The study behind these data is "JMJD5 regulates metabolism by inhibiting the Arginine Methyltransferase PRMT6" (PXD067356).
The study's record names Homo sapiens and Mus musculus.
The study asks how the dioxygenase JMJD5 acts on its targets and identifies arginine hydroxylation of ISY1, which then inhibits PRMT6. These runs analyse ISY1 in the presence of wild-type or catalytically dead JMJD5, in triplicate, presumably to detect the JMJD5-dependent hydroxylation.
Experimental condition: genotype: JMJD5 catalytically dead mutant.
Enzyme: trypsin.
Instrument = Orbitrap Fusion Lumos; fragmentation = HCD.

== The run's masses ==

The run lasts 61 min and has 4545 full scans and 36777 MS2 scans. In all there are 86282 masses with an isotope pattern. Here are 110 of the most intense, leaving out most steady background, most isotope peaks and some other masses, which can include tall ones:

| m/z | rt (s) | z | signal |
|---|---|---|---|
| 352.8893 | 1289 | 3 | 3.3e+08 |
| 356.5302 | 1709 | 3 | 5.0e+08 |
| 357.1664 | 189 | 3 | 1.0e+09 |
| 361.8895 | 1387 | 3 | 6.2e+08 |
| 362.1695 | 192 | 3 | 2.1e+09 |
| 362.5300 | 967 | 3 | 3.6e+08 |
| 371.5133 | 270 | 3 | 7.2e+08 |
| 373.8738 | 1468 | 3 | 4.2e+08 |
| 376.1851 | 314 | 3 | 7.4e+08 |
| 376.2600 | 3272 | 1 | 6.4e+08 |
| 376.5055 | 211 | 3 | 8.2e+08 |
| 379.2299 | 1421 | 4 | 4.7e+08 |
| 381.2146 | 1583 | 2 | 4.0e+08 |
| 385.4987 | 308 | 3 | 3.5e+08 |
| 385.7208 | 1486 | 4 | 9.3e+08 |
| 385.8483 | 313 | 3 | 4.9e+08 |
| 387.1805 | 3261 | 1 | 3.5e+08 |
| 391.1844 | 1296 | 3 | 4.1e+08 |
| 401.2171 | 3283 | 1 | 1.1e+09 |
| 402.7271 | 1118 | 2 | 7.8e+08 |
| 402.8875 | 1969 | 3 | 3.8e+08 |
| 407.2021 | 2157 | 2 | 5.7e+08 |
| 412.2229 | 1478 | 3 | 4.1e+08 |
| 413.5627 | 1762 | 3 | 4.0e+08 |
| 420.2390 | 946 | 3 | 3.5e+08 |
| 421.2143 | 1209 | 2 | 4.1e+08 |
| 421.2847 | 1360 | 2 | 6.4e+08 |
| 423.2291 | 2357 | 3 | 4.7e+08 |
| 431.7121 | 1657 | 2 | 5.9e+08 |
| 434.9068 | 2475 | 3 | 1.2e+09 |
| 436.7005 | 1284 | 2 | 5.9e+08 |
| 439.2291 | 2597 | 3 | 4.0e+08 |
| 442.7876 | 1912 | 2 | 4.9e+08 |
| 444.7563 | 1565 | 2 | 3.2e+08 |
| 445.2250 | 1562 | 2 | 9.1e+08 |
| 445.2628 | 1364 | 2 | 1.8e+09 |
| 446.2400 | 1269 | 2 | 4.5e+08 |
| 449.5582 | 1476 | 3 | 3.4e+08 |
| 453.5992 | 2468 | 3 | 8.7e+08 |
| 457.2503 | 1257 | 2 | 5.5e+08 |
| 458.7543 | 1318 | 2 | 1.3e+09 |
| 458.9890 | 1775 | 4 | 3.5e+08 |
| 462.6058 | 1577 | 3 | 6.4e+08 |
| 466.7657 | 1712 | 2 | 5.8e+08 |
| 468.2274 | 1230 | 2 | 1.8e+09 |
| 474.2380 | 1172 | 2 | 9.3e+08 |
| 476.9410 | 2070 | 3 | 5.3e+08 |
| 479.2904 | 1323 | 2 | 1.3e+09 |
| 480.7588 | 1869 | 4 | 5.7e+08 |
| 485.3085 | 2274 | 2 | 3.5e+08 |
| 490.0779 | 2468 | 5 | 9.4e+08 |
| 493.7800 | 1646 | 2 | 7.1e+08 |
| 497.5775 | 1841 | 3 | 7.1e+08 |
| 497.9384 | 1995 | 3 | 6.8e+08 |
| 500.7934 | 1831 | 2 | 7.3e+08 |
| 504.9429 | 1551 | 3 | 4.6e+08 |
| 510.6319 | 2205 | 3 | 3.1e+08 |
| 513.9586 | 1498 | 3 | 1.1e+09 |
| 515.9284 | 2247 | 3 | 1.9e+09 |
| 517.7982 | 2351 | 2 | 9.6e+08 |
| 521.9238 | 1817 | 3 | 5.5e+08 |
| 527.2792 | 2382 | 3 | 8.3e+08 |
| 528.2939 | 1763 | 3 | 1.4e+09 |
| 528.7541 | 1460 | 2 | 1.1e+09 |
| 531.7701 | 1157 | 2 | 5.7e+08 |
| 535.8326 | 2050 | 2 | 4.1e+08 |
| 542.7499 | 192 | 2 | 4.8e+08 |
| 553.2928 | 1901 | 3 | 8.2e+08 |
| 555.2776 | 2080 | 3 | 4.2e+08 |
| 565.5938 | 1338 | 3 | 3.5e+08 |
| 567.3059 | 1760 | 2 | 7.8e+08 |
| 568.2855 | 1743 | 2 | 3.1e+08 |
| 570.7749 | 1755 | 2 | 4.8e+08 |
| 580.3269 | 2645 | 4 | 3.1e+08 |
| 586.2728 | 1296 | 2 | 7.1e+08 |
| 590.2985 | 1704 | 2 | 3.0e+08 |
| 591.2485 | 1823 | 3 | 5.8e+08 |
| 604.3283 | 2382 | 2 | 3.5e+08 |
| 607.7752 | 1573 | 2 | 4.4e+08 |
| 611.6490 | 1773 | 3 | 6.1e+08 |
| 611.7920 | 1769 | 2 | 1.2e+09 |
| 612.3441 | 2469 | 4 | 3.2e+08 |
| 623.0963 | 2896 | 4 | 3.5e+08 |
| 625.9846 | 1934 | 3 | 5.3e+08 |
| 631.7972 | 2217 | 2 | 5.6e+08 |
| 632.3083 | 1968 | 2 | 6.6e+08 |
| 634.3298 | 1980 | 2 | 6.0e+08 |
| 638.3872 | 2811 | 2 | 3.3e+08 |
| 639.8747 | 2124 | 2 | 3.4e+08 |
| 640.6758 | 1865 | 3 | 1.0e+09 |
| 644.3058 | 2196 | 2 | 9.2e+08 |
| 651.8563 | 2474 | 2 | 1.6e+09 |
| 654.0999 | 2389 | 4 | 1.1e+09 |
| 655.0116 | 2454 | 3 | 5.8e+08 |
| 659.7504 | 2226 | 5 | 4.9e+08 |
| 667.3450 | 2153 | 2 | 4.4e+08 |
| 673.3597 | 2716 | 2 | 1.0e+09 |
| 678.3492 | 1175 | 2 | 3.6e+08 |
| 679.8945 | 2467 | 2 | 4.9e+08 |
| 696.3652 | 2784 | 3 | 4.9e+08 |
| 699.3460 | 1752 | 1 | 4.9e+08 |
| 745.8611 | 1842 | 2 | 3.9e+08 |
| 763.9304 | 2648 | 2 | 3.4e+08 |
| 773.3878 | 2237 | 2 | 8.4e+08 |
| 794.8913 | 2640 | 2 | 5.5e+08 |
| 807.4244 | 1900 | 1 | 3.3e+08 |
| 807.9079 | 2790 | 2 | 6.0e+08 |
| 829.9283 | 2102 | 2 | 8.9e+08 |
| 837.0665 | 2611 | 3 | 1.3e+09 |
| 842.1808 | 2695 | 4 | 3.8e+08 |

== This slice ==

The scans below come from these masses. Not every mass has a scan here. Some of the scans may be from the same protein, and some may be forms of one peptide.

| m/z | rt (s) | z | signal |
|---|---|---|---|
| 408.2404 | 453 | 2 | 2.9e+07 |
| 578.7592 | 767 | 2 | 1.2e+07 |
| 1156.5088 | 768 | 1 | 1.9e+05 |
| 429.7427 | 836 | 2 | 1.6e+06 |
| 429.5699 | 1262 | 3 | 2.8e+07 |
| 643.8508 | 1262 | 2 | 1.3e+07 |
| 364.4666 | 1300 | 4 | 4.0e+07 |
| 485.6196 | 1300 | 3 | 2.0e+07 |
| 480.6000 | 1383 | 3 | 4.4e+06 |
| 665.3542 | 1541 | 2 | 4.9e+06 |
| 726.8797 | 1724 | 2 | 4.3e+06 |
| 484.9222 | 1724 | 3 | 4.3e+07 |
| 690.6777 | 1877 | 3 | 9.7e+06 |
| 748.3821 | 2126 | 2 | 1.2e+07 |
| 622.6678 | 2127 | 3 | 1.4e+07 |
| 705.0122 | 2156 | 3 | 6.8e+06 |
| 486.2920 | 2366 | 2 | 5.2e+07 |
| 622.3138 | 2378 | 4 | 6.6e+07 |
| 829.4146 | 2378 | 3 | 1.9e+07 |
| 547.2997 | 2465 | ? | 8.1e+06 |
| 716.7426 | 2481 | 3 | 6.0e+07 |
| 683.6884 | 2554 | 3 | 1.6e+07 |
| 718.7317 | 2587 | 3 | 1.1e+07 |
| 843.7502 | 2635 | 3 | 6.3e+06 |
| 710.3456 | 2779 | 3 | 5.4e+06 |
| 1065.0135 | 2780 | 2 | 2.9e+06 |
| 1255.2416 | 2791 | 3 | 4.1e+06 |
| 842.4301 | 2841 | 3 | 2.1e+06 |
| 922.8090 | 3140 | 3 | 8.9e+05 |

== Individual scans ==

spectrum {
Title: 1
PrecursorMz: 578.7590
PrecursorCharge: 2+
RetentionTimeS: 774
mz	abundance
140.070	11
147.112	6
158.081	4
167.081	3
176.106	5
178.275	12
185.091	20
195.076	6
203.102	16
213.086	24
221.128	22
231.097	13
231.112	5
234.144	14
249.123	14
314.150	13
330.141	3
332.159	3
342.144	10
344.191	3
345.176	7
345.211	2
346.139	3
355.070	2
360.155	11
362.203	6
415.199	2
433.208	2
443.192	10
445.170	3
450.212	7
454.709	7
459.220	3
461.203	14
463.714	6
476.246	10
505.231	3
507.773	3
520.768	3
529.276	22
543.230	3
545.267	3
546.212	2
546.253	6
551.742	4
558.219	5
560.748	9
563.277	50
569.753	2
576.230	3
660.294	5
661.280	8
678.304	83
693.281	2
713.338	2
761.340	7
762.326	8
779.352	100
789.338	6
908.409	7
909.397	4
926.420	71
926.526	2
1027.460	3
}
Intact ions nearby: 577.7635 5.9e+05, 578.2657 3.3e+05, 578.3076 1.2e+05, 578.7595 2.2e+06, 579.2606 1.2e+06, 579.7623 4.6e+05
Top hit: ETFTDSNQSK
Probability correct: 0.99
From: Tyrosine-protein phosphatase non-receptor type 13 (PTPN13, Q12923)
Peak labels: 147.112 = y1, 234.144 = y2, 362.203 = y3, 476.246 = y4, 563.277 = y5, 678.304 = y6, 779.352 = y7, 926.420 = y8, 463.714 = y8^2, 1027.460 = y9, 231.097 = b2, 344.191 = y3-H2O, 345.176 = y3-NH3, 459.220 = y4-NH3, 545.267 = y5-H2O, 546.253 = y5-NH3, 660.294 = y6-H2O, 661.280 = y6-NH3, 761.340 = y7-H2O, 762.326 = y7-NH3, 908.409 = y8-H2O, 909.397 = y8-NH3, 454.709 = y8-H2O^2, 505.231 = y9-H2O^2, 213.086 = b2-H2O, 360.155 = b3-H2O, 461.203 = b4-H2O, 576.230 = b5-H2O, 203.102 = a2, 569.753 = p-H2O^2, 221.128 = internal TF-CO, 231.112 = internal TF-H2O, 249.123 = internal TF, 330.141 = internal SNQ, 445.170 = internal DSNQ

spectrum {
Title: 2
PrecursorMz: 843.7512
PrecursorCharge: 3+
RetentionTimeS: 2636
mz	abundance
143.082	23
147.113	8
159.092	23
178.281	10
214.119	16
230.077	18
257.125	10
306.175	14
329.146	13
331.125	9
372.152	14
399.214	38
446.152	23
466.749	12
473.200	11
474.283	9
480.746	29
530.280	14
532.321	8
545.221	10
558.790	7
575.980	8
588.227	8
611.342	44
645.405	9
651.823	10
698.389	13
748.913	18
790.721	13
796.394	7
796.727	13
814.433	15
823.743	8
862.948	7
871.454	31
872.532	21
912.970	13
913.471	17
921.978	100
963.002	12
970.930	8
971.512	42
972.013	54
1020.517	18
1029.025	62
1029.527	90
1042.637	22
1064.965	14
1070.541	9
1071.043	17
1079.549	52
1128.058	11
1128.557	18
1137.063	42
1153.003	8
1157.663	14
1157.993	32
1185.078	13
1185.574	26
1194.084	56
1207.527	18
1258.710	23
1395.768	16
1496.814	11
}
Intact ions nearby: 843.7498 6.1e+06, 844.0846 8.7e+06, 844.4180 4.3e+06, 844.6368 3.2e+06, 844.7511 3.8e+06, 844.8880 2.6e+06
Top hit: [Carbamyl]-VNDTDVTNMTHTDAVNLLRAASK
Probability correct: 0.75
From: Tyrosine-protein phosphatase non-receptor type 13 (PTPN13, Q12923), if the peptide is right
Peak labels: 147.113 = y1, 532.321 = y5, 645.405 = y6, 872.532 = y8, 1042.637 = y10, 1157.663 = y11, 1258.710 = y12, 1395.768 = y13, 698.389 = y13^2, 1496.814 = y14, 748.913 = y14^2, 814.433 = y15^2, 871.454 = y16^2, 921.978 = y17^2, 971.512 = y18^2, 1029.025 = y19^2, 1079.549 = y20^2, 1137.063 = y21^2, 1194.084 = y22^2, 796.394 = y22^3, 143.082 = b1, 257.125 = b2, 372.152 = b3, 473.200 = b4, 588.227 = b5, 862.948 = y16-NH3^2, 912.970 = y17-H2O^2, 913.471 = y17-NH3^2, 963.002 = y18-NH3^2, 1020.517 = y19-NH3^2, 1070.541 = y20-H2O^2, 1071.043 = y20-NH3^2, 1128.058 = y21-H2O^2, 1128.557 = y21-NH3^2, 1185.078 = y22-H2O^2, 1185.574 = y22-NH3^2, 214.119 = internal VN, 230.077 = internal ND, 331.125 = internal NDT, 446.152 = internal NDTD, 796.727 = y22^3 isotope, 972.013 = y18^2 isotope, 1029.527 = y19^2 isotope

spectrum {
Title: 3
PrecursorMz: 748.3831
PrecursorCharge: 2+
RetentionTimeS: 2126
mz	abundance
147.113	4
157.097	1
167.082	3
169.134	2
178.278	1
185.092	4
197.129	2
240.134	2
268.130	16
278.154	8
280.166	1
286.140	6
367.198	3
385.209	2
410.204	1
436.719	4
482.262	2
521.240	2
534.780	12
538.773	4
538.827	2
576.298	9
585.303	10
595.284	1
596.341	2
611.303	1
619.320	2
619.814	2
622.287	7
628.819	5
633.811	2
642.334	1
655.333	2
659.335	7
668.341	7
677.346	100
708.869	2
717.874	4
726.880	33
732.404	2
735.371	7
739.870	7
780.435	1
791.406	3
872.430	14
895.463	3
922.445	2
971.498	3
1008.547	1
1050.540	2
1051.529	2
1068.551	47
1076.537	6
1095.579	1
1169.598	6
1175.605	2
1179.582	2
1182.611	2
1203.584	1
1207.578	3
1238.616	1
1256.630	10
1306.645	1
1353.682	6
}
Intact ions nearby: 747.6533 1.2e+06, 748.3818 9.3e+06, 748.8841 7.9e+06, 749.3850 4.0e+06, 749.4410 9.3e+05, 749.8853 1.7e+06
Top hit: [Carbamyl]-VPSTPVHLTNEMK
Probability correct: 0.90
From: Tyrosine-protein phosphatase non-receptor type 13 (PTPN13, Q12923)
Peak labels: 147.113 = y1, 278.154 = y2, 521.240 = y4, 622.287 = y5, 735.371 = y6, 872.430 = y7, 436.719 = y7^2, 971.498 = y8, 1068.551 = y9, 534.780 = y9^2, 1169.598 = y10, 585.303 = y10^2, 1256.630 = y11, 628.819 = y11^2, 1353.682 = y12, 677.346 = y12^2, 240.134 = b2, 1050.540 = y9-H2O, 1051.529 = y9-NH3, 576.298 = y10-H2O^2, 1238.616 = y11-H2O, 619.814 = y11-H2O^2, 668.341 = y12-H2O^2, 410.204 = b4-H2O, 739.870 = p-NH3^2, 157.097 = internal PS-CO, 167.082 = internal PS-H2O, 169.134 = internal PV-CO, 185.092 = internal PS, 197.129 = internal PV, 268.130 = internal PST-H2O, 286.140 = internal PST, 385.209 = internal STPV, 482.262 = internal PSTPV, 619.320 = internal PSTPVH

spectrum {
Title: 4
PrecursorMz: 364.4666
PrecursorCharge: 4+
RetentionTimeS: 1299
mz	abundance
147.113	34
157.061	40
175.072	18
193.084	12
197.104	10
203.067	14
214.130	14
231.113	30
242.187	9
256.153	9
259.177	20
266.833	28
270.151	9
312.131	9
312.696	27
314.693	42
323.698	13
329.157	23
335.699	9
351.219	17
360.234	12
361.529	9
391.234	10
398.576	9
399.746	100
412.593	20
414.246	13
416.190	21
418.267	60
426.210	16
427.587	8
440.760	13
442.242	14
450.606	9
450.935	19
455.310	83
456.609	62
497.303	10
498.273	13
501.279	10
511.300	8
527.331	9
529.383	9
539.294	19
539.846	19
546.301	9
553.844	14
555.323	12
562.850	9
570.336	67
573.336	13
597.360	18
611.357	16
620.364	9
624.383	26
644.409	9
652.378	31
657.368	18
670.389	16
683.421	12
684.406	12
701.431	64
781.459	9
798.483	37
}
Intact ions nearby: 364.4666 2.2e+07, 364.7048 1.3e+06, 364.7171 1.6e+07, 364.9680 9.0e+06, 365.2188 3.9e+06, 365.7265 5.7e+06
Top hit: SDGRLKPGDRLIK
Probability correct: 0.99
From: Tyrosine-protein phosphatase non-receptor type 13 (PTPN13, Q12923)
Peak labels: 147.113 = y1, 529.383 = y4, 644.409 = y5, 701.431 = y6, 351.219 = y6^2, 798.483 = y7, 399.746 = y7^2, 266.833 = y7^3, 418.267 = y11^3, 684.406 = y12^2, 456.609 = y12^3, 203.067 = b2, 416.190 = b4, 657.368 = b6, 361.529 = b10^3, 242.187 = y2-H2O, 683.421 = y6-H2O, 781.459 = y7-NH3, 391.234 = y7-NH3^2, 175.072 = a2, 329.157 = internal DGR, 426.210 = internal PGDR, 442.242 = internal DGRL, 455.310 = internal GRLK, 539.294 = internal PGDRL, 652.378 = internal PGDRLI

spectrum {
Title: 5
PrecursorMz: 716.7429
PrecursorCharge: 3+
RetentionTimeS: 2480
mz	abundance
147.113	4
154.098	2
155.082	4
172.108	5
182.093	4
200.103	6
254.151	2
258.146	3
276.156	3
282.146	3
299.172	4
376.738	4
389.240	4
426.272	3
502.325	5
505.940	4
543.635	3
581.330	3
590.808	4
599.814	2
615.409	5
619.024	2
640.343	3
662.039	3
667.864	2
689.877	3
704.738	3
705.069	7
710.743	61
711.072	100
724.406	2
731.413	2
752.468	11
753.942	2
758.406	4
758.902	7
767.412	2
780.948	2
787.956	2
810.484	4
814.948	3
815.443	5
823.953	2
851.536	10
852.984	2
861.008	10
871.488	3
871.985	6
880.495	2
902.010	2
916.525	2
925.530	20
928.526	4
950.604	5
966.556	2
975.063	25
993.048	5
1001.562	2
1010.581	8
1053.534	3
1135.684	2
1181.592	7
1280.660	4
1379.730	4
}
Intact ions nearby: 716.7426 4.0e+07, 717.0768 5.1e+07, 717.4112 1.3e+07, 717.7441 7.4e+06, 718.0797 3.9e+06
Top hit: QAVETLRNTGQVVHLLLEK
Probability correct: 0.99
From: Tyrosine-protein phosphatase non-receptor type 13 (PTPN13, Q12923)
Peak labels: 147.113 = y1, 276.156 = y2, 389.240 = y3, 502.325 = y4, 615.409 = y5, 752.468 = y6, 376.738 = y6^2, 851.536 = y7, 426.272 = y7^2, 950.604 = y8, 1135.684 = y10, 753.942 = y13^2, 810.484 = y14^2, 861.008 = y15^2, 925.530 = y16^2, 975.063 = y17^2, 1010.581 = y18^2, 200.103 = b2, 299.172 = b3, 599.814 = b11^2, 767.412 = b14^2, 823.953 = b15^2, 880.495 = b16^2, 1001.562 = b18^2, 258.146 = y2-H2O, 916.525 = y16-H2O^2, 966.556 = y17-NH3^2, 182.093 = b2-H2O, 282.146 = b3-NH3, 1053.534 = b10-NH3, 1181.592 = b11-NH3, 590.808 = b11-H2O^2, 1280.660 = b12-NH3, 640.343 = b12-H2O^2, 1379.730 = b13-NH3, 689.877 = b13-H2O^2, 758.406 = b14-H2O^2, 758.902 = b14-NH3^2, 814.948 = b15-H2O^2, 815.443 = b15-NH3^2, 871.488 = b16-H2O^2, 871.985 = b16-NH3^2, 928.526 = b17-NH3^2, 993.048 = b18-NH3^2, 172.108 = a2, 710.743 = p-H2O^3, 711.072 = p-NH3^3

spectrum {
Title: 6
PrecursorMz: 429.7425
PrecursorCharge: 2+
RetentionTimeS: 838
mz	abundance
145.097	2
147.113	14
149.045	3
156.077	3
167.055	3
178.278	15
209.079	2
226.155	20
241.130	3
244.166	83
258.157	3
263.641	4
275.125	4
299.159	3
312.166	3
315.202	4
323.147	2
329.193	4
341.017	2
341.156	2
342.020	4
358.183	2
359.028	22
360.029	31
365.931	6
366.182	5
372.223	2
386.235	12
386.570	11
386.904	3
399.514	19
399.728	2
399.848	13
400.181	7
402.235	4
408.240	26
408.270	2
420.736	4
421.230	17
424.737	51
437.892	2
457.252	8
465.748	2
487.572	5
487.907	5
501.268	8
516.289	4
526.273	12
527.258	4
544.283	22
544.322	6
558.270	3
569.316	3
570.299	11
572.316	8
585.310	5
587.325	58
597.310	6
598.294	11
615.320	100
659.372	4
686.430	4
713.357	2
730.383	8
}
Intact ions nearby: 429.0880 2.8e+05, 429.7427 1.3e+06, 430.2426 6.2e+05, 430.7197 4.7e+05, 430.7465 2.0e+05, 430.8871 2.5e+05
Top hit: [Carbamyl]-RSAVSAPK
Probability correct: 0.85
From: Tyrosine-protein phosphatase non-receptor type 13 (PTPN13, Q12923)
Peak labels: 147.113 = y1, 244.166 = y2, 315.202 = y3, 402.235 = y4, 659.372 = y7, 358.183 = b3, 457.252 = b4, 544.283 = b5, 615.320 = b6, 226.155 = y2-H2O, 341.156 = b3-NH3, 526.273 = b5-H2O, 527.258 = b5-NH3, 263.641 = b5-H2O^2, 597.310 = b6-H2O, 598.294 = b6-NH3, 299.159 = b6-H2O^2, 516.289 = a5, 587.325 = a6, 420.736 = p-H2O^2, 421.230 = p-NH3^2

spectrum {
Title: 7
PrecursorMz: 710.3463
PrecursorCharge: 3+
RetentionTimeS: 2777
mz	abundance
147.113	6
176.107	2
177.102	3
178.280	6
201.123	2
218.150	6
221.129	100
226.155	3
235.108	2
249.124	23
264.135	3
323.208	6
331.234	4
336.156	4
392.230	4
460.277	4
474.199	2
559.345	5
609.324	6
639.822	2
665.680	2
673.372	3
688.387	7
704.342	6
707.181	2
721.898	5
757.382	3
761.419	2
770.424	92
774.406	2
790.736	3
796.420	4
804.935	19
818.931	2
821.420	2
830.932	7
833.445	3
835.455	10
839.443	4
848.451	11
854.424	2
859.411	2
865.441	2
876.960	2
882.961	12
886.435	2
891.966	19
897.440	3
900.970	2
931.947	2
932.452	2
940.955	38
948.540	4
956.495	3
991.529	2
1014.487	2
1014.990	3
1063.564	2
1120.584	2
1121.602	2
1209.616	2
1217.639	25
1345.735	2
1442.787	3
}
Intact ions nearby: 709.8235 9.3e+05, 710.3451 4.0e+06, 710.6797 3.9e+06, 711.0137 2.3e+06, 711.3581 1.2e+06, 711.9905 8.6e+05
Top hit: TFSSS[Phospho]PPKPGDIFEVELAK
Probability correct: 0.98
From: Tyrosine-protein phosphatase non-receptor type 13 (PTPN13, Q12923)
Peak labels: 147.113 = y1, 218.150 = y2, 331.234 = y3, 460.277 = y4, 559.345 = y5, 688.387 = y6, 835.455 = y7, 948.540 = y8, 1063.564 = y9, 1120.584 = y10, 1217.639 = y11, 609.324 = y11^2, 1345.735 = y12, 673.372 = y12^2, 1442.787 = y13, 721.898 = y13^2, 770.424 = y14^2, 897.440 = y16^2, 940.955 = y17^2, 1014.487 = y18^2, 249.124 = b2, 336.156 = b3, 201.123 = y2-NH3, 761.419 = y14-H2O^2, 804.935 = y15-H3PO4^2, 848.451 = y16-H3PO4^2, 891.966 = y17-H3PO4^2, 931.947 = y17-H2O^2, 221.129 = a2, 704.342 = p-H2O^3, 226.155 = internal PK, 235.108 = internal FS, 323.208 = internal PPK, 932.452 = y17-H2O^2 isotope, 1014.990 = y18^2 isotope

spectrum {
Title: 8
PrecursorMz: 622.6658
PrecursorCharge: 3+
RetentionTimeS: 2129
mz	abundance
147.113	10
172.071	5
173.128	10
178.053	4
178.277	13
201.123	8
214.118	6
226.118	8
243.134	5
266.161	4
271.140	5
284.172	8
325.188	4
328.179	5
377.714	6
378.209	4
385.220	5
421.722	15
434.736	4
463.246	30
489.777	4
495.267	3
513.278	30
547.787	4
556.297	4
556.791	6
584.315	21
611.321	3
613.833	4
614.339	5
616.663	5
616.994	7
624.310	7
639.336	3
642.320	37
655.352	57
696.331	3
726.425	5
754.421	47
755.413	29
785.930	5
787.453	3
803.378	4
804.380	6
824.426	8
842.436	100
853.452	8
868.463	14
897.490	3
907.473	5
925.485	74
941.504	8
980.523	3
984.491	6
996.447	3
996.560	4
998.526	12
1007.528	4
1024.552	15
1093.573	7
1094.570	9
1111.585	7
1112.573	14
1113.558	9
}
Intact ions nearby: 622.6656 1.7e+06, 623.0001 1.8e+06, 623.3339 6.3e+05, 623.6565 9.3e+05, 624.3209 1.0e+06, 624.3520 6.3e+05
Top hit: [Carbamyl]-GDRVLAVNGVSLEGATHK
Probability correct: 0.80
From: Tyrosine-protein phosphatase non-receptor type 13 (PTPN13, Q12923), if the peptide is right
Peak labels: 147.113 = y1, 284.172 = y2, 385.220 = y3, 513.278 = y5, 642.320 = y6, 378.209 = y7^2, 842.436 = y8, 421.722 = y8^2, 941.504 = y9, 998.526 = y10, 1112.573 = y11, 556.791 = y11^2, 584.315 = b5, 655.352 = b6, 328.179 = b6^2, 754.421 = b7, 377.714 = b7^2, 868.463 = b8, 434.736 = b8^2, 925.485 = b9, 463.246 = b9^2, 1024.552 = b10, 1111.585 = b11, 556.297 = b11^2, 266.161 = y2-H2O, 495.267 = y5-H2O, 624.310 = y6-H2O, 824.426 = y8-H2O, 980.523 = y10-H2O, 907.473 = b9-H2O, 1007.528 = b10-NH3, 1093.573 = b11-H2O, 547.787 = b11-NH3^2, 726.425 = a7, 897.490 = a9, 996.560 = a10, 616.663 = p-H2O^3, 616.994 = p-NH3^3, 172.071 = internal NG, 173.128 = internal SL-CO, 201.123 = internal SL, 214.118 = internal VN, 243.134 = internal LE, 271.140 = internal VNG, 1094.570 = b11-H2O isotope

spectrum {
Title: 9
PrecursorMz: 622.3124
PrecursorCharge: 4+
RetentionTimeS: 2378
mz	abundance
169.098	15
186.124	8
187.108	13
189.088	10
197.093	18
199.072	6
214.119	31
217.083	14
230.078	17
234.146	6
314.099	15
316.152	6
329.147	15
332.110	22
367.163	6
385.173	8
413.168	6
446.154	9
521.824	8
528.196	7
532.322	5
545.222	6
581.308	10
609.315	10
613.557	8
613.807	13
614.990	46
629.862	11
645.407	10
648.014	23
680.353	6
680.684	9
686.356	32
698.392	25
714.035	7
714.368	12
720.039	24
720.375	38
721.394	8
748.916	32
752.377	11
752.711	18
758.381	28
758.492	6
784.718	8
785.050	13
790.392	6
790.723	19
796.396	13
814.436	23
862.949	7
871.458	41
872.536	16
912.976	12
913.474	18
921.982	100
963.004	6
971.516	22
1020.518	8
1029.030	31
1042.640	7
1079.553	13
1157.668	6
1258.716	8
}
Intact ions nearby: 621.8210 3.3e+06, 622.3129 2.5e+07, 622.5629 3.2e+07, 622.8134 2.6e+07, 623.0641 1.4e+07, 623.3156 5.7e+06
Top hit: VNDTDVTNMTHTDAVNLLRAASK
Probability correct: 0.99
From: Tyrosine-protein phosphatase non-receptor type 13 (PTPN13, Q12923)
Peak labels: 234.146 = y2, 532.322 = y5, 645.407 = y6, 758.492 = y7, 872.536 = y8, 1042.640 = y10, 521.824 = y10^2, 1157.668 = y11, 1258.716 = y12, 629.862 = y12^2, 698.392 = y13^2, 748.916 = y14^2, 814.436 = y15^2, 871.458 = y16^2, 581.308 = y16^3, 921.982 = y17^2, 614.990 = y17^3, 971.516 = y18^2, 648.014 = y18^3, 1029.030 = y19^2, 686.356 = y19^3, 1079.553 = y20^2, 720.039 = y20^3, 758.381 = y21^3, 796.396 = y22^3, 214.119 = b2, 329.147 = b3, 545.222 = b5, 862.949 = y16-NH3^2, 912.976 = y17-H2O^2, 913.474 = y17-NH3^2, 963.004 = y18-NH3^2, 1020.518 = y19-NH3^2, 197.093 = b2-NH3, 413.168 = b4-NH3, 528.196 = b5-NH3, 186.124 = a2, 189.088 = internal DT-CO, 199.072 = internal DT-H2O, 217.083 = internal DT, 230.078 = internal ND, 314.099 = internal DTD-H2O, 316.152 = internal TDV, 332.110 = internal DTD, 446.154 = internal NDTD, 720.375 = y20^3 isotope

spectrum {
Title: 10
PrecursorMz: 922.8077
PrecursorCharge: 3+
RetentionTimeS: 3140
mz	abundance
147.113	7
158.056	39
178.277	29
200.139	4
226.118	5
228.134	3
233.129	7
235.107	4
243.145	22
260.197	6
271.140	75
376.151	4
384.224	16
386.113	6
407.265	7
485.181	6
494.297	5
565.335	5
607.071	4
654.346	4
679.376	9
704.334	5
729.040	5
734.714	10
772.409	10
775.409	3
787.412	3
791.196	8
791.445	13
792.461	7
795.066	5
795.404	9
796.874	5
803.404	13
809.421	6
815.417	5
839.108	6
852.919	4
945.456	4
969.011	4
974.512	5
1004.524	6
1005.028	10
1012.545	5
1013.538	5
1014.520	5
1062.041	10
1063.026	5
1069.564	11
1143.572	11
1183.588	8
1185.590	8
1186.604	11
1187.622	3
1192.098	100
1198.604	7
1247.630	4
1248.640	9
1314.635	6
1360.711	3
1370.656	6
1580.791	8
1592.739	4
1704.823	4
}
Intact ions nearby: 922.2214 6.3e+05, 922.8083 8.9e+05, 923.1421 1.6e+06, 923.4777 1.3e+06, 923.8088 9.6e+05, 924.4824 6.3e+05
Top hit: [Carbamyl]-NILPYDATRVPLGDEGGYINASFIK
Probability correct: 0.90
From: Tyrosine-protein phosphatase non-receptor type 13 (PTPN13, Q12923)
Peak labels: 147.113 = y1, 260.197 = y2, 407.265 = y3, 494.297 = y4, 565.335 = y5, 679.376 = y6, 792.461 = y7, 1012.545 = y9, 1069.564 = y10, 1198.604 = y11, 1370.656 = y13, 1580.791 = y15, 969.011 = y18^2, 1004.524 = y19^2, 1062.041 = y20^2, 1143.572 = y21^2, 1192.098 = y22^2, 795.066 = y22^3, 1248.640 = y23^2, 158.056 = b1, 271.140 = b2, 384.224 = b3, 1183.588 = y22-NH3^2, 243.145 = a2, 200.139 = internal IN-CO, 228.134 = internal IN, 235.107 = internal SF, 376.151 = internal PYD, 704.334 = internal PYDATR, 795.404 = y22^3 isotope, 1005.028 = y19^2 isotope

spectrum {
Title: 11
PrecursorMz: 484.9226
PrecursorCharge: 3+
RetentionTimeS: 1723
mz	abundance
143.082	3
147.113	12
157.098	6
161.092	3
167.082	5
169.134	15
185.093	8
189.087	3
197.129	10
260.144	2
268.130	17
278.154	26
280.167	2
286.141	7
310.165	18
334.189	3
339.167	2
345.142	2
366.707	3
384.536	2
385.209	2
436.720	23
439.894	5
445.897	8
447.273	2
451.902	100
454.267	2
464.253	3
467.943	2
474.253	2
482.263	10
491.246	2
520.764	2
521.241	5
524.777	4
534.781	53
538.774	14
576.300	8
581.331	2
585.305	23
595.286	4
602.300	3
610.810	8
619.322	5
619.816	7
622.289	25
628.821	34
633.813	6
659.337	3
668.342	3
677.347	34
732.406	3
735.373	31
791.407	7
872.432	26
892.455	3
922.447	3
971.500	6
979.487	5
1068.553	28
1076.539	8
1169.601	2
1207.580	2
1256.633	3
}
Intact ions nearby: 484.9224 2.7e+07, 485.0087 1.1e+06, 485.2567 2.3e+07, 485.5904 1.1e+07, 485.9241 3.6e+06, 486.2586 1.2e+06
Compared with scan 3, this peptide measures about 43.01 Da lighter. The peaks in common include scan 3's y8, y9, y9^2, y10, y10^2, y11, y11^2 and y12^2. Shifted by that mass: scan 3's b2 to 197.129.
Top hit: VPSTPVHLTNEMK
Probability correct: 0.99
From: Tyrosine-protein phosphatase non-receptor type 13 (PTPN13, Q12923)
Peak labels: 147.113 = y1, 278.154 = y2, 521.241 = y4, 622.289 = y5, 735.373 = y6, 872.432 = y7, 436.720 = y7^2, 971.500 = y8, 1068.553 = y9, 534.781 = y9^2, 1169.601 = y10, 585.305 = y10^2, 1256.633 = y11, 628.821 = y11^2, 677.347 = y12^2, 451.902 = y12^3, 197.129 = b2, 385.209 = b4, 482.263 = b5, 581.331 = b6, 260.144 = y2-H2O, 576.300 = y10-H2O^2, 619.816 = y11-H2O^2, 668.342 = y12-H2O^2, 464.253 = b5-H2O, 169.134 = a2, 454.267 = a5, 157.098 = internal PS-CO, 161.092 = internal ST-CO, 167.082 = internal PS-H2O, 185.093 = internal PS, 189.087 = internal ST, 268.130 = internal PST-H2O, 286.141 = internal PST, 334.189 = internal PVH, 345.142 = internal TNE, 447.273 = internal PVHL, 619.322 = internal PSTPVH

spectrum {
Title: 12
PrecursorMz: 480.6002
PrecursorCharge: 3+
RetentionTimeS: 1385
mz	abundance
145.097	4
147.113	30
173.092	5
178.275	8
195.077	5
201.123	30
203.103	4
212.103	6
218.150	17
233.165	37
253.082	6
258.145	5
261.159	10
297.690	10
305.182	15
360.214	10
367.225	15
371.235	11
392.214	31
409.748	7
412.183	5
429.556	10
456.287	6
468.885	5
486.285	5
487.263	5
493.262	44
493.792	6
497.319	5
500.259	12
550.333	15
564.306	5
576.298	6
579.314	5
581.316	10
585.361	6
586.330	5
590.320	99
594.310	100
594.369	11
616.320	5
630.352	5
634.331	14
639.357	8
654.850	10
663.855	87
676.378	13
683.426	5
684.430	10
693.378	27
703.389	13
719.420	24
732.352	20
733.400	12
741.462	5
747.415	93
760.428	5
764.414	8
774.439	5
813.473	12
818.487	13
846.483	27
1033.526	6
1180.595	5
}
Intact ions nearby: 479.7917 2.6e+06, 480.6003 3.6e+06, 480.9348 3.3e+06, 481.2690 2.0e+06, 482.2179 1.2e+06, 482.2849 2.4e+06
Top hit: LFARSTAVTTSSAK
Probability correct: 0.99
From: RNA-binding protein Raly (RALY, Q9UKM9)
Peak labels: 147.113 = y1, 218.150 = y2, 305.182 = y3, 392.214 = y4, 493.262 = y5, 594.310 = y6, 693.378 = y7, 764.414 = y8, 590.320 = y12^2, 663.855 = y13^2, 261.159 = b2, 676.378 = b6, 747.415 = b7, 846.483 = b8, 201.123 = y2-NH3, 576.298 = y6-H2O, 581.316 = y12-H2O^2, 654.850 = y13-H2O^2, 233.165 = a2, 719.420 = a7, 818.487 = a8, 145.097 = internal TA-CO, 173.092 = internal TA, 203.103 = internal TT

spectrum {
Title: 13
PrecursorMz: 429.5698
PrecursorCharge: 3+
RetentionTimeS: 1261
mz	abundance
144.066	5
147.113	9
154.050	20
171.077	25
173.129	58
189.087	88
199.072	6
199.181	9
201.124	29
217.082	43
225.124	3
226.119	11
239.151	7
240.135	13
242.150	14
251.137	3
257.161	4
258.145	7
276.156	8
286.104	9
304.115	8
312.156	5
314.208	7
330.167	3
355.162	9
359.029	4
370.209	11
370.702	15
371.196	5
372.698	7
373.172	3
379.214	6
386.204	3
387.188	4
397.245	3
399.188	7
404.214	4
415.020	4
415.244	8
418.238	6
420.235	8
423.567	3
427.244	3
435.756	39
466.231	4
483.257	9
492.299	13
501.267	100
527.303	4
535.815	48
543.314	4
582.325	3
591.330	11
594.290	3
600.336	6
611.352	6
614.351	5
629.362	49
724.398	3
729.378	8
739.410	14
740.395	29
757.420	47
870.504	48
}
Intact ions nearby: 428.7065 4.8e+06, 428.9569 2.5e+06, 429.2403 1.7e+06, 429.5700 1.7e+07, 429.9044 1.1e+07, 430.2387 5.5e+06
Top hit: SESLIQKPQEK
Probability correct: 0.99
From: Tyrosine-protein phosphatase non-receptor type 13 (PTPN13, Q12923)
Peak labels: 147.113 = y1, 276.156 = y2, 404.214 = y3, 501.267 = y4, 251.137 = y4^2, 629.362 = y5, 757.420 = y6, 379.214 = y6^2, 870.504 = y7, 435.756 = y7^2, 492.299 = y8^2, 535.815 = y9^2, 600.336 = y10^2, 217.082 = b2, 304.115 = b3, 258.145 = y2-H2O, 386.204 = y3-H2O, 387.188 = y3-NH3, 483.257 = y4-H2O, 611.352 = y5-H2O, 739.410 = y6-H2O, 740.395 = y6-NH3, 370.209 = y6-H2O^2, 370.702 = y6-NH3^2, 427.244 = y7-NH3^2, 527.303 = y9-NH3^2, 591.330 = y10-H2O^2, 199.072 = b2-H2O, 286.104 = b3-H2O, 399.188 = b4-H2O, 189.087 = a2, 423.567 = p-H2O^3, 173.129 = internal SL-CO, 201.124 = internal SL, 226.119 = internal PQ, 242.150 = internal IQ, 257.161 = internal QK, 312.156 = internal ESL-H2O, 314.208 = internal SLI, 330.167 = internal ESL, 355.162 = internal PQE

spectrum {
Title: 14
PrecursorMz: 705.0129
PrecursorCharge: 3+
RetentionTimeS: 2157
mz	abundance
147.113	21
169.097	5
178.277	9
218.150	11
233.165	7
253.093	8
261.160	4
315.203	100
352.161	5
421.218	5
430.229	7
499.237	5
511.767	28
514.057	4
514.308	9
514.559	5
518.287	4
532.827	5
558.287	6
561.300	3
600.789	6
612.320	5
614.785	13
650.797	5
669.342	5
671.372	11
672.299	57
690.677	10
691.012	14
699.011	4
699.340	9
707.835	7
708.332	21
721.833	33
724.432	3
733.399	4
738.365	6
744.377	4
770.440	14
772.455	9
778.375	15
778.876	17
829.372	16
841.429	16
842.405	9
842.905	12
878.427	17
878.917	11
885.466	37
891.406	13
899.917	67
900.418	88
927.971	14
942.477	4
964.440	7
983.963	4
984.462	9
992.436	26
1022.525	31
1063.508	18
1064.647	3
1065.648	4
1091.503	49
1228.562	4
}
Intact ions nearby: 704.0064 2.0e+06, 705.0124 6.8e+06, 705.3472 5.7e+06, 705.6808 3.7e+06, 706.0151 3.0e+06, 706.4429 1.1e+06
Top hit: [Carbamyl]-GNQRIGC[Carbamidomethyl]YVHDVIQDPAK
Probability correct: 0.70
From: Tyrosine-protein phosphatase non-receptor type 13 (PTPN13, Q12923), if the peptide is right
Peak labels: 147.113 = y1, 218.150 = y2, 315.203 = y3, 430.229 = y4, 558.287 = y5, 671.372 = y6, 770.440 = y7, 885.466 = y8, 1022.525 = y9, 511.767 = y9^2, 561.300 = y10^2, 499.237 = b4, 612.320 = b5, 669.342 = b6, 829.372 = b7, 992.436 = b8, 1091.503 = b9, 1228.562 = b10, 614.785 = b10^2, 672.299 = b11^2, 721.833 = b12^2, 778.375 = b13^2, 842.405 = b14^2, 899.917 = b15^2, 983.963 = b17^2, 891.406 = b15-NH3^2, 964.440 = a8, 1063.508 = a9, 699.011 = p-H2O^3, 699.340 = p-NH3^3, 169.097 = internal PA, 253.093 = internal HD, 352.161 = internal VHD, 778.876 = b13^2 isotope, 842.905 = b14^2 isotope, 900.418 = b15^2 isotope, 984.462 = b17^2 isotope

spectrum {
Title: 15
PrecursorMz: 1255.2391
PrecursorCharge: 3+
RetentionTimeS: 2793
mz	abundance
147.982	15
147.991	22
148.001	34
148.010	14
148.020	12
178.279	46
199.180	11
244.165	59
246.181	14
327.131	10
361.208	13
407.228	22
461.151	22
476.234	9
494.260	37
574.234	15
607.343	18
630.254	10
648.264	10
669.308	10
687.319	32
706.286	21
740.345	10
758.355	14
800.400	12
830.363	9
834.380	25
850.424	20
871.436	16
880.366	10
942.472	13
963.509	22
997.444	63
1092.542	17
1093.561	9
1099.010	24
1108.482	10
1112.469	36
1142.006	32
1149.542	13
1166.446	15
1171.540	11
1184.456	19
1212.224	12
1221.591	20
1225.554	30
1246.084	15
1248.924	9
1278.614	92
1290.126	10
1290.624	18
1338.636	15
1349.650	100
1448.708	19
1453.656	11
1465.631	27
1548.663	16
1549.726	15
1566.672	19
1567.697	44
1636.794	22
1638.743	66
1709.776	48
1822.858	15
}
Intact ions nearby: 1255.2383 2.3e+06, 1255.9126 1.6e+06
Top hit: GNGSYSVGSC[Carbamidomethyl]SQPALTPNDSFSTVAGEEINEISYPK isolated at M+1
Probability correct: 0.90
From: Tyrosine-protein phosphatase non-receptor type 13 (PTPN13, Q12923)
Peak labels: 244.165 = y2, 407.228 = y3, 494.260 = y4, 607.343 = y5, 850.424 = y7, 963.509 = y8, 1092.542 = y9, 1221.591 = y10, 1278.614 = y11, 1349.650 = y12, 1448.708 = y13, 1636.794 = y15, 1099.010 = y20^2, 1149.542 = y21^2, 1290.126 = y24^2, 1549.726 = y29^2, 1184.456 = b12, 1465.631 = b15, 1566.672 = b16, 648.264 = b7-NH3, 1166.446 = b12-H2O, 1548.663 = b16-H2O, 327.131 = internal PND, 1290.624 = y24^2 isotope

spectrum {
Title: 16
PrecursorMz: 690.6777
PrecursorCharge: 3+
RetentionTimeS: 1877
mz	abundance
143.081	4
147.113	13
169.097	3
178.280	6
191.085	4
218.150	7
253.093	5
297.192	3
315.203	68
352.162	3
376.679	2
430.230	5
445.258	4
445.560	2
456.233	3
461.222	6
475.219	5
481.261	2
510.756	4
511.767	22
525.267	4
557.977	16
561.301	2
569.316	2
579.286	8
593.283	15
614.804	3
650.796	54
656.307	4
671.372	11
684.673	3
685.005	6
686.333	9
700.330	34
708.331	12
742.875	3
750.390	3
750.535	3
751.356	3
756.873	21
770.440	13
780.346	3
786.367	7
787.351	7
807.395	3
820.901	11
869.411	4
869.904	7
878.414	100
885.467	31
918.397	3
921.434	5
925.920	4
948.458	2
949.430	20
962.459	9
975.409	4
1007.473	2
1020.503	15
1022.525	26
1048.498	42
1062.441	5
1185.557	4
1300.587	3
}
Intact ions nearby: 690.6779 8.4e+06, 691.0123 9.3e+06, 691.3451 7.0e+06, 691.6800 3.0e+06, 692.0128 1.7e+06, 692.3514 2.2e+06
Top hit: GNQRIGC[Carbamidomethyl]YVHDVIQDPAK
Probability correct: 0.99
From: Tyrosine-protein phosphatase non-receptor type 13 (PTPN13, Q12923)
Peak labels: 147.113 = y1, 218.150 = y2, 315.203 = y3, 430.230 = y4, 671.372 = y6, 770.440 = y7, 885.467 = y8, 1022.525 = y9, 511.767 = y9^2, 561.301 = y10^2, 751.356 = y13^2, 456.233 = b4, 569.316 = b5, 786.367 = b7, 949.430 = b8, 475.219 = b8^2, 1048.498 = b9, 1185.557 = b10, 593.283 = b10^2, 1300.587 = b11, 650.796 = b11^2, 700.330 = b12^2, 756.873 = b13^2, 820.901 = b14^2, 878.414 = b15^2, 962.459 = b17^2, 297.192 = y3-H2O, 869.411 = b15-H2O^2, 869.904 = b15-NH3^2, 921.434 = a8, 1020.503 = a9, 684.673 = p-H2O^3, 685.005 = p-NH3^3, 169.097 = internal PA, 253.093 = internal HD, 352.162 = internal VHD
Probably mixed in: SMQNRYVQSGMMMSQYK (3+), giving 525.267 = y4, 656.307 = y5, 780.346 = b6, 787.351 = y6, 975.409 = y8, 1007.473 = b8, 1062.441 = y9

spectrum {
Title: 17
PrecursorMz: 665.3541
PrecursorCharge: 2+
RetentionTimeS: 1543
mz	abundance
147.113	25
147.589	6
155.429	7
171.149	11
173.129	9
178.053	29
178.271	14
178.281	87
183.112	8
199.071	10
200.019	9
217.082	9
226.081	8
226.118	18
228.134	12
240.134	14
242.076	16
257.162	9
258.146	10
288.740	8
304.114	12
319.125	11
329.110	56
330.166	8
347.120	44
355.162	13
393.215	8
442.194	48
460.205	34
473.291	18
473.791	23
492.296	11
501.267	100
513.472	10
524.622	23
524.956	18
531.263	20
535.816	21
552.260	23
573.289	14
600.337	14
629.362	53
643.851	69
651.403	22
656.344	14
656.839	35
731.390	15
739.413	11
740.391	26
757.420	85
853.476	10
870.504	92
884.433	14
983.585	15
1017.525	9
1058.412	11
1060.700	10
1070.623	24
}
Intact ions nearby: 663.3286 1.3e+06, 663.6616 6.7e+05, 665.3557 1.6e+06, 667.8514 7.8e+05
Compared with scan 13, this peptide measures about 43.01 Da heavier. Recurring here: scan 13's y1, y4, y5, y6, y7, y8^2, y9^2 and y10^2. Shifted by that mass: scan 13's b3 to 347.120.
Top hit: [Carbamyl]-SESLIQKPQEK
Probability correct: 0.90
From: Tyrosine-protein phosphatase non-receptor type 13 (PTPN13, Q12923)
Peak labels: 147.113 = y1, 501.267 = y4, 629.362 = y5, 757.420 = y6, 870.504 = y7, 983.585 = y8, 492.296 = y8^2, 1070.623 = y9, 535.816 = y9^2, 600.337 = y10^2, 347.120 = b3, 460.205 = b4, 573.289 = b5, 258.146 = y2-H2O, 739.413 = y6-H2O, 740.391 = y6-NH3, 853.476 = y7-NH3, 242.076 = b2-H2O, 329.110 = b3-H2O, 442.194 = b4-H2O, 319.125 = a3, 656.344 = p-H2O^2, 656.839 = p-NH3^2, 199.071 = internal ES-H2O, 217.082 = internal ES, 226.118 = internal PQ, 257.162 = internal QK, 330.166 = internal ESL, 355.162 = internal PQE

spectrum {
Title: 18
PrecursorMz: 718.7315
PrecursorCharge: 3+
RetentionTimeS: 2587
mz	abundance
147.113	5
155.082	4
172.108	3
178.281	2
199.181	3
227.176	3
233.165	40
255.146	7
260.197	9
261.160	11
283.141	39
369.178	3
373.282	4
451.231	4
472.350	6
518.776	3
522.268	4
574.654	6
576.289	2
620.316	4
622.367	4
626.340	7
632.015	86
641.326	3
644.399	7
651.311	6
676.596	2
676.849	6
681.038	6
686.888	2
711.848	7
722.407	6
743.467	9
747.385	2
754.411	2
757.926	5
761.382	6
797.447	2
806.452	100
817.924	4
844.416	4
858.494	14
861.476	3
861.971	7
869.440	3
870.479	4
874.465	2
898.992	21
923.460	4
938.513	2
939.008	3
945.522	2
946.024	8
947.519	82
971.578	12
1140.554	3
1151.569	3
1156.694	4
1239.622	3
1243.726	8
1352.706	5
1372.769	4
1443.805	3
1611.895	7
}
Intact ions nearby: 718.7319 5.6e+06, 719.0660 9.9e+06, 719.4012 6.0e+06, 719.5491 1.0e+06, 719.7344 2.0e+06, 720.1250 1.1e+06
Top hit: LFPGQPAAESGKIDVGDVILK
Probability correct: 0.99
From: Tyrosine-protein phosphatase non-receptor type 13 (PTPN13, Q12923)
Peak labels: 147.113 = y1, 260.197 = y2, 373.282 = y3, 472.350 = y4, 644.399 = y6, 743.467 = y7, 858.494 = y8, 971.578 = y9, 1156.694 = y11, 1243.726 = y12, 622.367 = y12^2, 1372.769 = y13, 686.888 = y13^2, 1443.805 = y14, 722.407 = y14^2, 757.926 = y15^2, 1611.895 = y16, 806.452 = y16^2, 870.479 = y17^2, 898.992 = y18^2, 947.519 = y19^2, 632.015 = y19^3, 681.038 = y20^3, 261.160 = b2, 797.447 = y16-H2O^2, 861.476 = y17-H2O^2, 861.971 = y17-NH3^2, 938.513 = y19-H2O^2, 747.385 = b15-NH3^2, 233.165 = a2, 155.082 = internal PG, 199.181 = internal IL-CO, 227.176 = internal IL, 283.141 = internal PGQ, 369.178 = internal PAAE, 451.231 = internal PGQPA, 522.268 = internal PGQPAA, 939.008 = y19-H2O^2 isotope

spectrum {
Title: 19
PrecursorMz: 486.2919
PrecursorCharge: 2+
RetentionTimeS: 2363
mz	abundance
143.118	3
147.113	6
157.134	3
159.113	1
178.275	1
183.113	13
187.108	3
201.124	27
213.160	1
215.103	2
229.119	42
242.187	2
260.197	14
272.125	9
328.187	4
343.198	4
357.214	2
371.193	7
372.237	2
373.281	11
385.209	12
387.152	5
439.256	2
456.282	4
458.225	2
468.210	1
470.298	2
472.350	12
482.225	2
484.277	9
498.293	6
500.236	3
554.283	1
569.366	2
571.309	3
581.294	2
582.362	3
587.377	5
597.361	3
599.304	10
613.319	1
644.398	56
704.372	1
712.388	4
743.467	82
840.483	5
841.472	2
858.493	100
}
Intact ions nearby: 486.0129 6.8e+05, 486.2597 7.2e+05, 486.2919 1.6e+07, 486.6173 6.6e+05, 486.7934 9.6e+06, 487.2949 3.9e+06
Compared with scan 18, the neutral mass is about 1182.60 Da lighter. Shared peaks include scan 18's y1, y2, y3, y4, y6, y7 and y8.
Top hit: IDVGDVILK
Probability correct: 0.99
From: Tyrosine-protein phosphatase non-receptor type 13 (PTPN13, Q12923)
Peak labels: 147.113 = y1, 260.197 = y2, 373.281 = y3, 472.350 = y4, 587.377 = y5, 644.398 = y6, 743.467 = y7, 372.237 = y7^2, 858.493 = y8, 229.119 = b2, 328.187 = b3, 385.209 = b4, 500.236 = b5, 599.304 = b6, 712.388 = b7, 242.187 = y2-H2O, 569.366 = y5-H2O, 840.483 = y8-H2O, 841.472 = y8-NH3, 482.225 = b5-H2O, 581.294 = b6-H2O, 201.124 = a2, 357.214 = a4, 571.309 = a6, 187.108 = internal DV-CO, 213.160 = internal VI, 215.103 = internal DV, 272.125 = internal DVG, 371.193 = internal VGDV, 387.152 = internal DVGD

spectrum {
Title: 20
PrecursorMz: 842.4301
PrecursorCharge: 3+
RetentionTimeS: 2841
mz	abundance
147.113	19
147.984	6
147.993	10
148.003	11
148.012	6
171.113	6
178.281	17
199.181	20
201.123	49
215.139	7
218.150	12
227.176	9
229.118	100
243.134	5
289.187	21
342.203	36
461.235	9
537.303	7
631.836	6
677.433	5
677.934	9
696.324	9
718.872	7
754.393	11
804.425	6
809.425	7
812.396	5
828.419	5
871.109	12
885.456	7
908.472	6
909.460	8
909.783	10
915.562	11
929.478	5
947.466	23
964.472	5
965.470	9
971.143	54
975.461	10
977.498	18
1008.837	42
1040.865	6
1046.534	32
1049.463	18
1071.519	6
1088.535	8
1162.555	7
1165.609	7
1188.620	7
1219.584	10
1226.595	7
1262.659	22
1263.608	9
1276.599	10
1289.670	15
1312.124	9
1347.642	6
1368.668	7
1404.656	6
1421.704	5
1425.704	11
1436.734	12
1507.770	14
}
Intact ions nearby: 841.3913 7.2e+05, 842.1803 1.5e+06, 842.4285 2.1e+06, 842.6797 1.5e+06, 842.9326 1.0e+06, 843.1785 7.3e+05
Top hit: none found
Several fragments fit a peptide of similar m/z: VEIIANDQGNRTTPSYVAFTDTERLIGDAAK (4+), giving 147.113 = y1, 218.150 = y2, 229.118 = b2, 289.187 = y3, 342.203 = b3, 461.235 = y5, 1188.620 = y11, 1289.670 = y12, 1436.734 = y13, 1507.770 = y14

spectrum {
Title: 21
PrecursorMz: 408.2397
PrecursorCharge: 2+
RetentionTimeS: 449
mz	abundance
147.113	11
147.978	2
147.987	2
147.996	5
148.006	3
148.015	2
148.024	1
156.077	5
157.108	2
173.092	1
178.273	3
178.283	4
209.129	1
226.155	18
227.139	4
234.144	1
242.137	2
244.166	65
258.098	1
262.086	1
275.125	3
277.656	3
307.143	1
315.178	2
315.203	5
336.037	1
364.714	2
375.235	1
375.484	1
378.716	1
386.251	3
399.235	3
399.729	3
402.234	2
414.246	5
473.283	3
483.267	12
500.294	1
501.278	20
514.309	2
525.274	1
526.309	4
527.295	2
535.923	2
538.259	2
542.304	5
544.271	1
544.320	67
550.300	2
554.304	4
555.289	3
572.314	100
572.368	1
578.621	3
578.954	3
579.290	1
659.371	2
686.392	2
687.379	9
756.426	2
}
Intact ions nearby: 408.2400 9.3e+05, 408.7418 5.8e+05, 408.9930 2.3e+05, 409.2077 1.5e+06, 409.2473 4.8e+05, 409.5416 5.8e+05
Compared with scan 6, this peptide measures about 43.01 Da lighter. The peaks in common include that scan's y1, y2, y3, y4 and y7. Shifted by that mass: that scan's b3 to 315.178, b4 to 414.246, b5 to 501.278, b6 to 572.314.
Top hit: RSAVSAPK
Probability correct: 0.99
From: Tyrosine-protein phosphatase non-receptor type 13 (PTPN13, Q12923)
Peak labels: 147.113 = y1, 244.166 = y2, 315.203 = y3, 402.234 = y4, 659.371 = y7, 315.178 = b3, 414.246 = b4, 501.278 = b5, 572.314 = b6, 226.155 = y2-H2O, 227.139 = y2-NH3, 483.267 = b5-H2O, 242.137 = b5-H2O^2, 554.304 = b6-H2O, 555.289 = b6-NH3, 277.656 = b6-H2O^2, 386.251 = a4, 473.283 = a5, 544.320 = a6, 399.235 = p-H2O^2, 399.729 = p-NH3^2

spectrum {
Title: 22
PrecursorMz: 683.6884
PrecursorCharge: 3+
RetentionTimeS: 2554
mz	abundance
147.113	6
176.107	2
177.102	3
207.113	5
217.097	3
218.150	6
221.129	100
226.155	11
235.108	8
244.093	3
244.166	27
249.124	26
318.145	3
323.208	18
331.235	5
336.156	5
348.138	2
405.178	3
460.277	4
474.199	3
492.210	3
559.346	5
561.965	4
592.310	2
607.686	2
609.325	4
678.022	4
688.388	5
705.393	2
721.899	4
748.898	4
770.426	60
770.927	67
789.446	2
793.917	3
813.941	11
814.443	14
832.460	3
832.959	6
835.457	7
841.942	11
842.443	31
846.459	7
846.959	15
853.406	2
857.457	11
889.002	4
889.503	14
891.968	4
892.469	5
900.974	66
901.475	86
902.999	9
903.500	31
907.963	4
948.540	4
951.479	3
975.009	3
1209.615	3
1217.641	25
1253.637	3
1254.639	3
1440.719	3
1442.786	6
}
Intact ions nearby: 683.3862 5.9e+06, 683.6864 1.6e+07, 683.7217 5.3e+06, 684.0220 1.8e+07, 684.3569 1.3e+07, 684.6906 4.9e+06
Compared with scan 7, this peptide measures about 79.97 Da lighter. Shared peaks include scan 7's y6, y7, y8, y11, y11^2, y13, y13^2 and y14^2. Shifted by that mass, divided by the ion's charge: scan 7's y16^2 to 857.457, y17^2 to 900.974.
Top hit: TFSSSPPKPGDIFEVELAK
Probability correct: 0.99
From: Tyrosine-protein phosphatase non-receptor type 13 (PTPN13, Q12923)
Peak labels: 147.113 = y1, 218.150 = y2, 331.235 = y3, 460.277 = y4, 559.346 = y5, 688.388 = y6, 835.457 = y7, 948.540 = y8, 1217.641 = y11, 609.325 = y11^2, 1442.786 = y13, 721.899 = y13^2, 770.426 = y14^2, 813.941 = y15^2, 857.457 = y16^2, 900.974 = y17^2, 249.124 = b2, 336.156 = b3, 891.968 = y17-H2O^2, 318.145 = b3-H2O, 405.178 = b4-H2O, 492.210 = b5-H2O, 221.129 = a2, 678.022 = p-NH3^3, 207.113 = internal FS-CO, 217.097 = internal FS-H2O, 226.155 = internal PK, 235.108 = internal FS, 323.208 = internal PPK, 592.310 = internal PPKPGD, 770.927 = y14^2 isotope, 814.443 = y15^2 isotope, 892.469 = y17-H2O^2 isotope, 901.475 = y17^2 isotope

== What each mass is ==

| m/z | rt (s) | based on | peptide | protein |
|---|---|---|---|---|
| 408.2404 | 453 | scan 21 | RSAVSAPK | PTPN13 |
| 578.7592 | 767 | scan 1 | ETFTDSNQSK | PTPN13 |
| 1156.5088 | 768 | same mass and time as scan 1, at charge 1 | ETFTDSNQSK | PTPN13 |
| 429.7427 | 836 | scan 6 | [Carbamyl]-RSAVSAPK | PTPN13 |
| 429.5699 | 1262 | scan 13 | SESLIQKPQEK | PTPN13 |
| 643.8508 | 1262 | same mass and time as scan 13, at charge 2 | SESLIQKPQEK | PTPN13 |
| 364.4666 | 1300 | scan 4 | SDGRLKPGDRLIK | PTPN13 |
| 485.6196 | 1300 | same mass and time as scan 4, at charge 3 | SDGRLKPGDRLIK | PTPN13 |
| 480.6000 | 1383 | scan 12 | LFARSTAVTTSSAK | RALY |
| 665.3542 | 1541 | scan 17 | [Carbamyl]-SESLIQKPQEK | PTPN13 |
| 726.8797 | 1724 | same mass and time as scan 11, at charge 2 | VPSTPVHLTNEMK | PTPN13 |
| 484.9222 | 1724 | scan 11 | VPSTPVHLTNEMK | PTPN13 |
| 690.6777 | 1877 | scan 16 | GNQRIGC[Carbamidomethyl]YVHDVIQDPAK | PTPN13 |
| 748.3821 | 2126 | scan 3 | [Carbamyl]-VPSTPVHLTNEMK | PTPN13 |
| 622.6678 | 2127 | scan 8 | [Carbamyl]-GDRVLAVNGVSLEGATHK (uncertain) | PTPN13, if the peptide is right |
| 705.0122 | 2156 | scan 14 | [Carbamyl]-GNQRIGC[Carbamidomethyl]YVHDVIQDPAK (uncertain) | PTPN13, if the peptide is right |
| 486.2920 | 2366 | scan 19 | IDVGDVILK | PTPN13 |
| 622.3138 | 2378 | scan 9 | VNDTDVTNMTHTDAVNLLRAASK | PTPN13 |
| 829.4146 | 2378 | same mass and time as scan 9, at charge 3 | VNDTDVTNMTHTDAVNLLRAASK | PTPN13 |
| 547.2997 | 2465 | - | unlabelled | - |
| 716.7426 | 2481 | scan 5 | QAVETLRNTGQVVHLLLEK | PTPN13 |
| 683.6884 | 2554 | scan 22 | TFSSSPPKPGDIFEVELAK | PTPN13 |
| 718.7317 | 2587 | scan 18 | LFPGQPAAESGKIDVGDVILK | PTPN13 |
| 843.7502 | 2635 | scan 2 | [Carbamyl]-VNDTDVTNMTHTDAVNLLRAASK (uncertain) | PTPN13, if the peptide is right |
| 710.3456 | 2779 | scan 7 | TFSSS[Phospho]PPKPGDIFEVELAK | PTPN13 |
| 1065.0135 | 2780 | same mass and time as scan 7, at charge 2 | TFSSS[Phospho]PPKPGDIFEVELAK | PTPN13 |
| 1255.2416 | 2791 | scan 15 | GNGSYSVGSC[Carbamidomethyl]SQPALTPNDSFSTVAGEEINEISYPK isolated at M+1 | PTPN13 |
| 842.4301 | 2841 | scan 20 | unlabelled | - |
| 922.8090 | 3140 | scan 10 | [Carbamyl]-NILPYDATRVPLGDEGGYINASFIK | PTPN13 |

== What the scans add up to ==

- Scans 1, 3, 4, 5, 6, 7, 9, 10, 11, 13, 15, 16, 17, 18, 19, 21 and 22: 13 peptides of Tyrosine-protein phosphatase non-receptor type 13 (PTPN13, Q12923). These scans cover residues 1185-1197, 1294-1303, 1355-1373, 1433-1451, 1536-1556, 1806-1859, 1975-1982, 1986-2021, 2132-2142 and 2245-2269 of its 2485 residues. Scans 2, 8 and 14 may belong here too.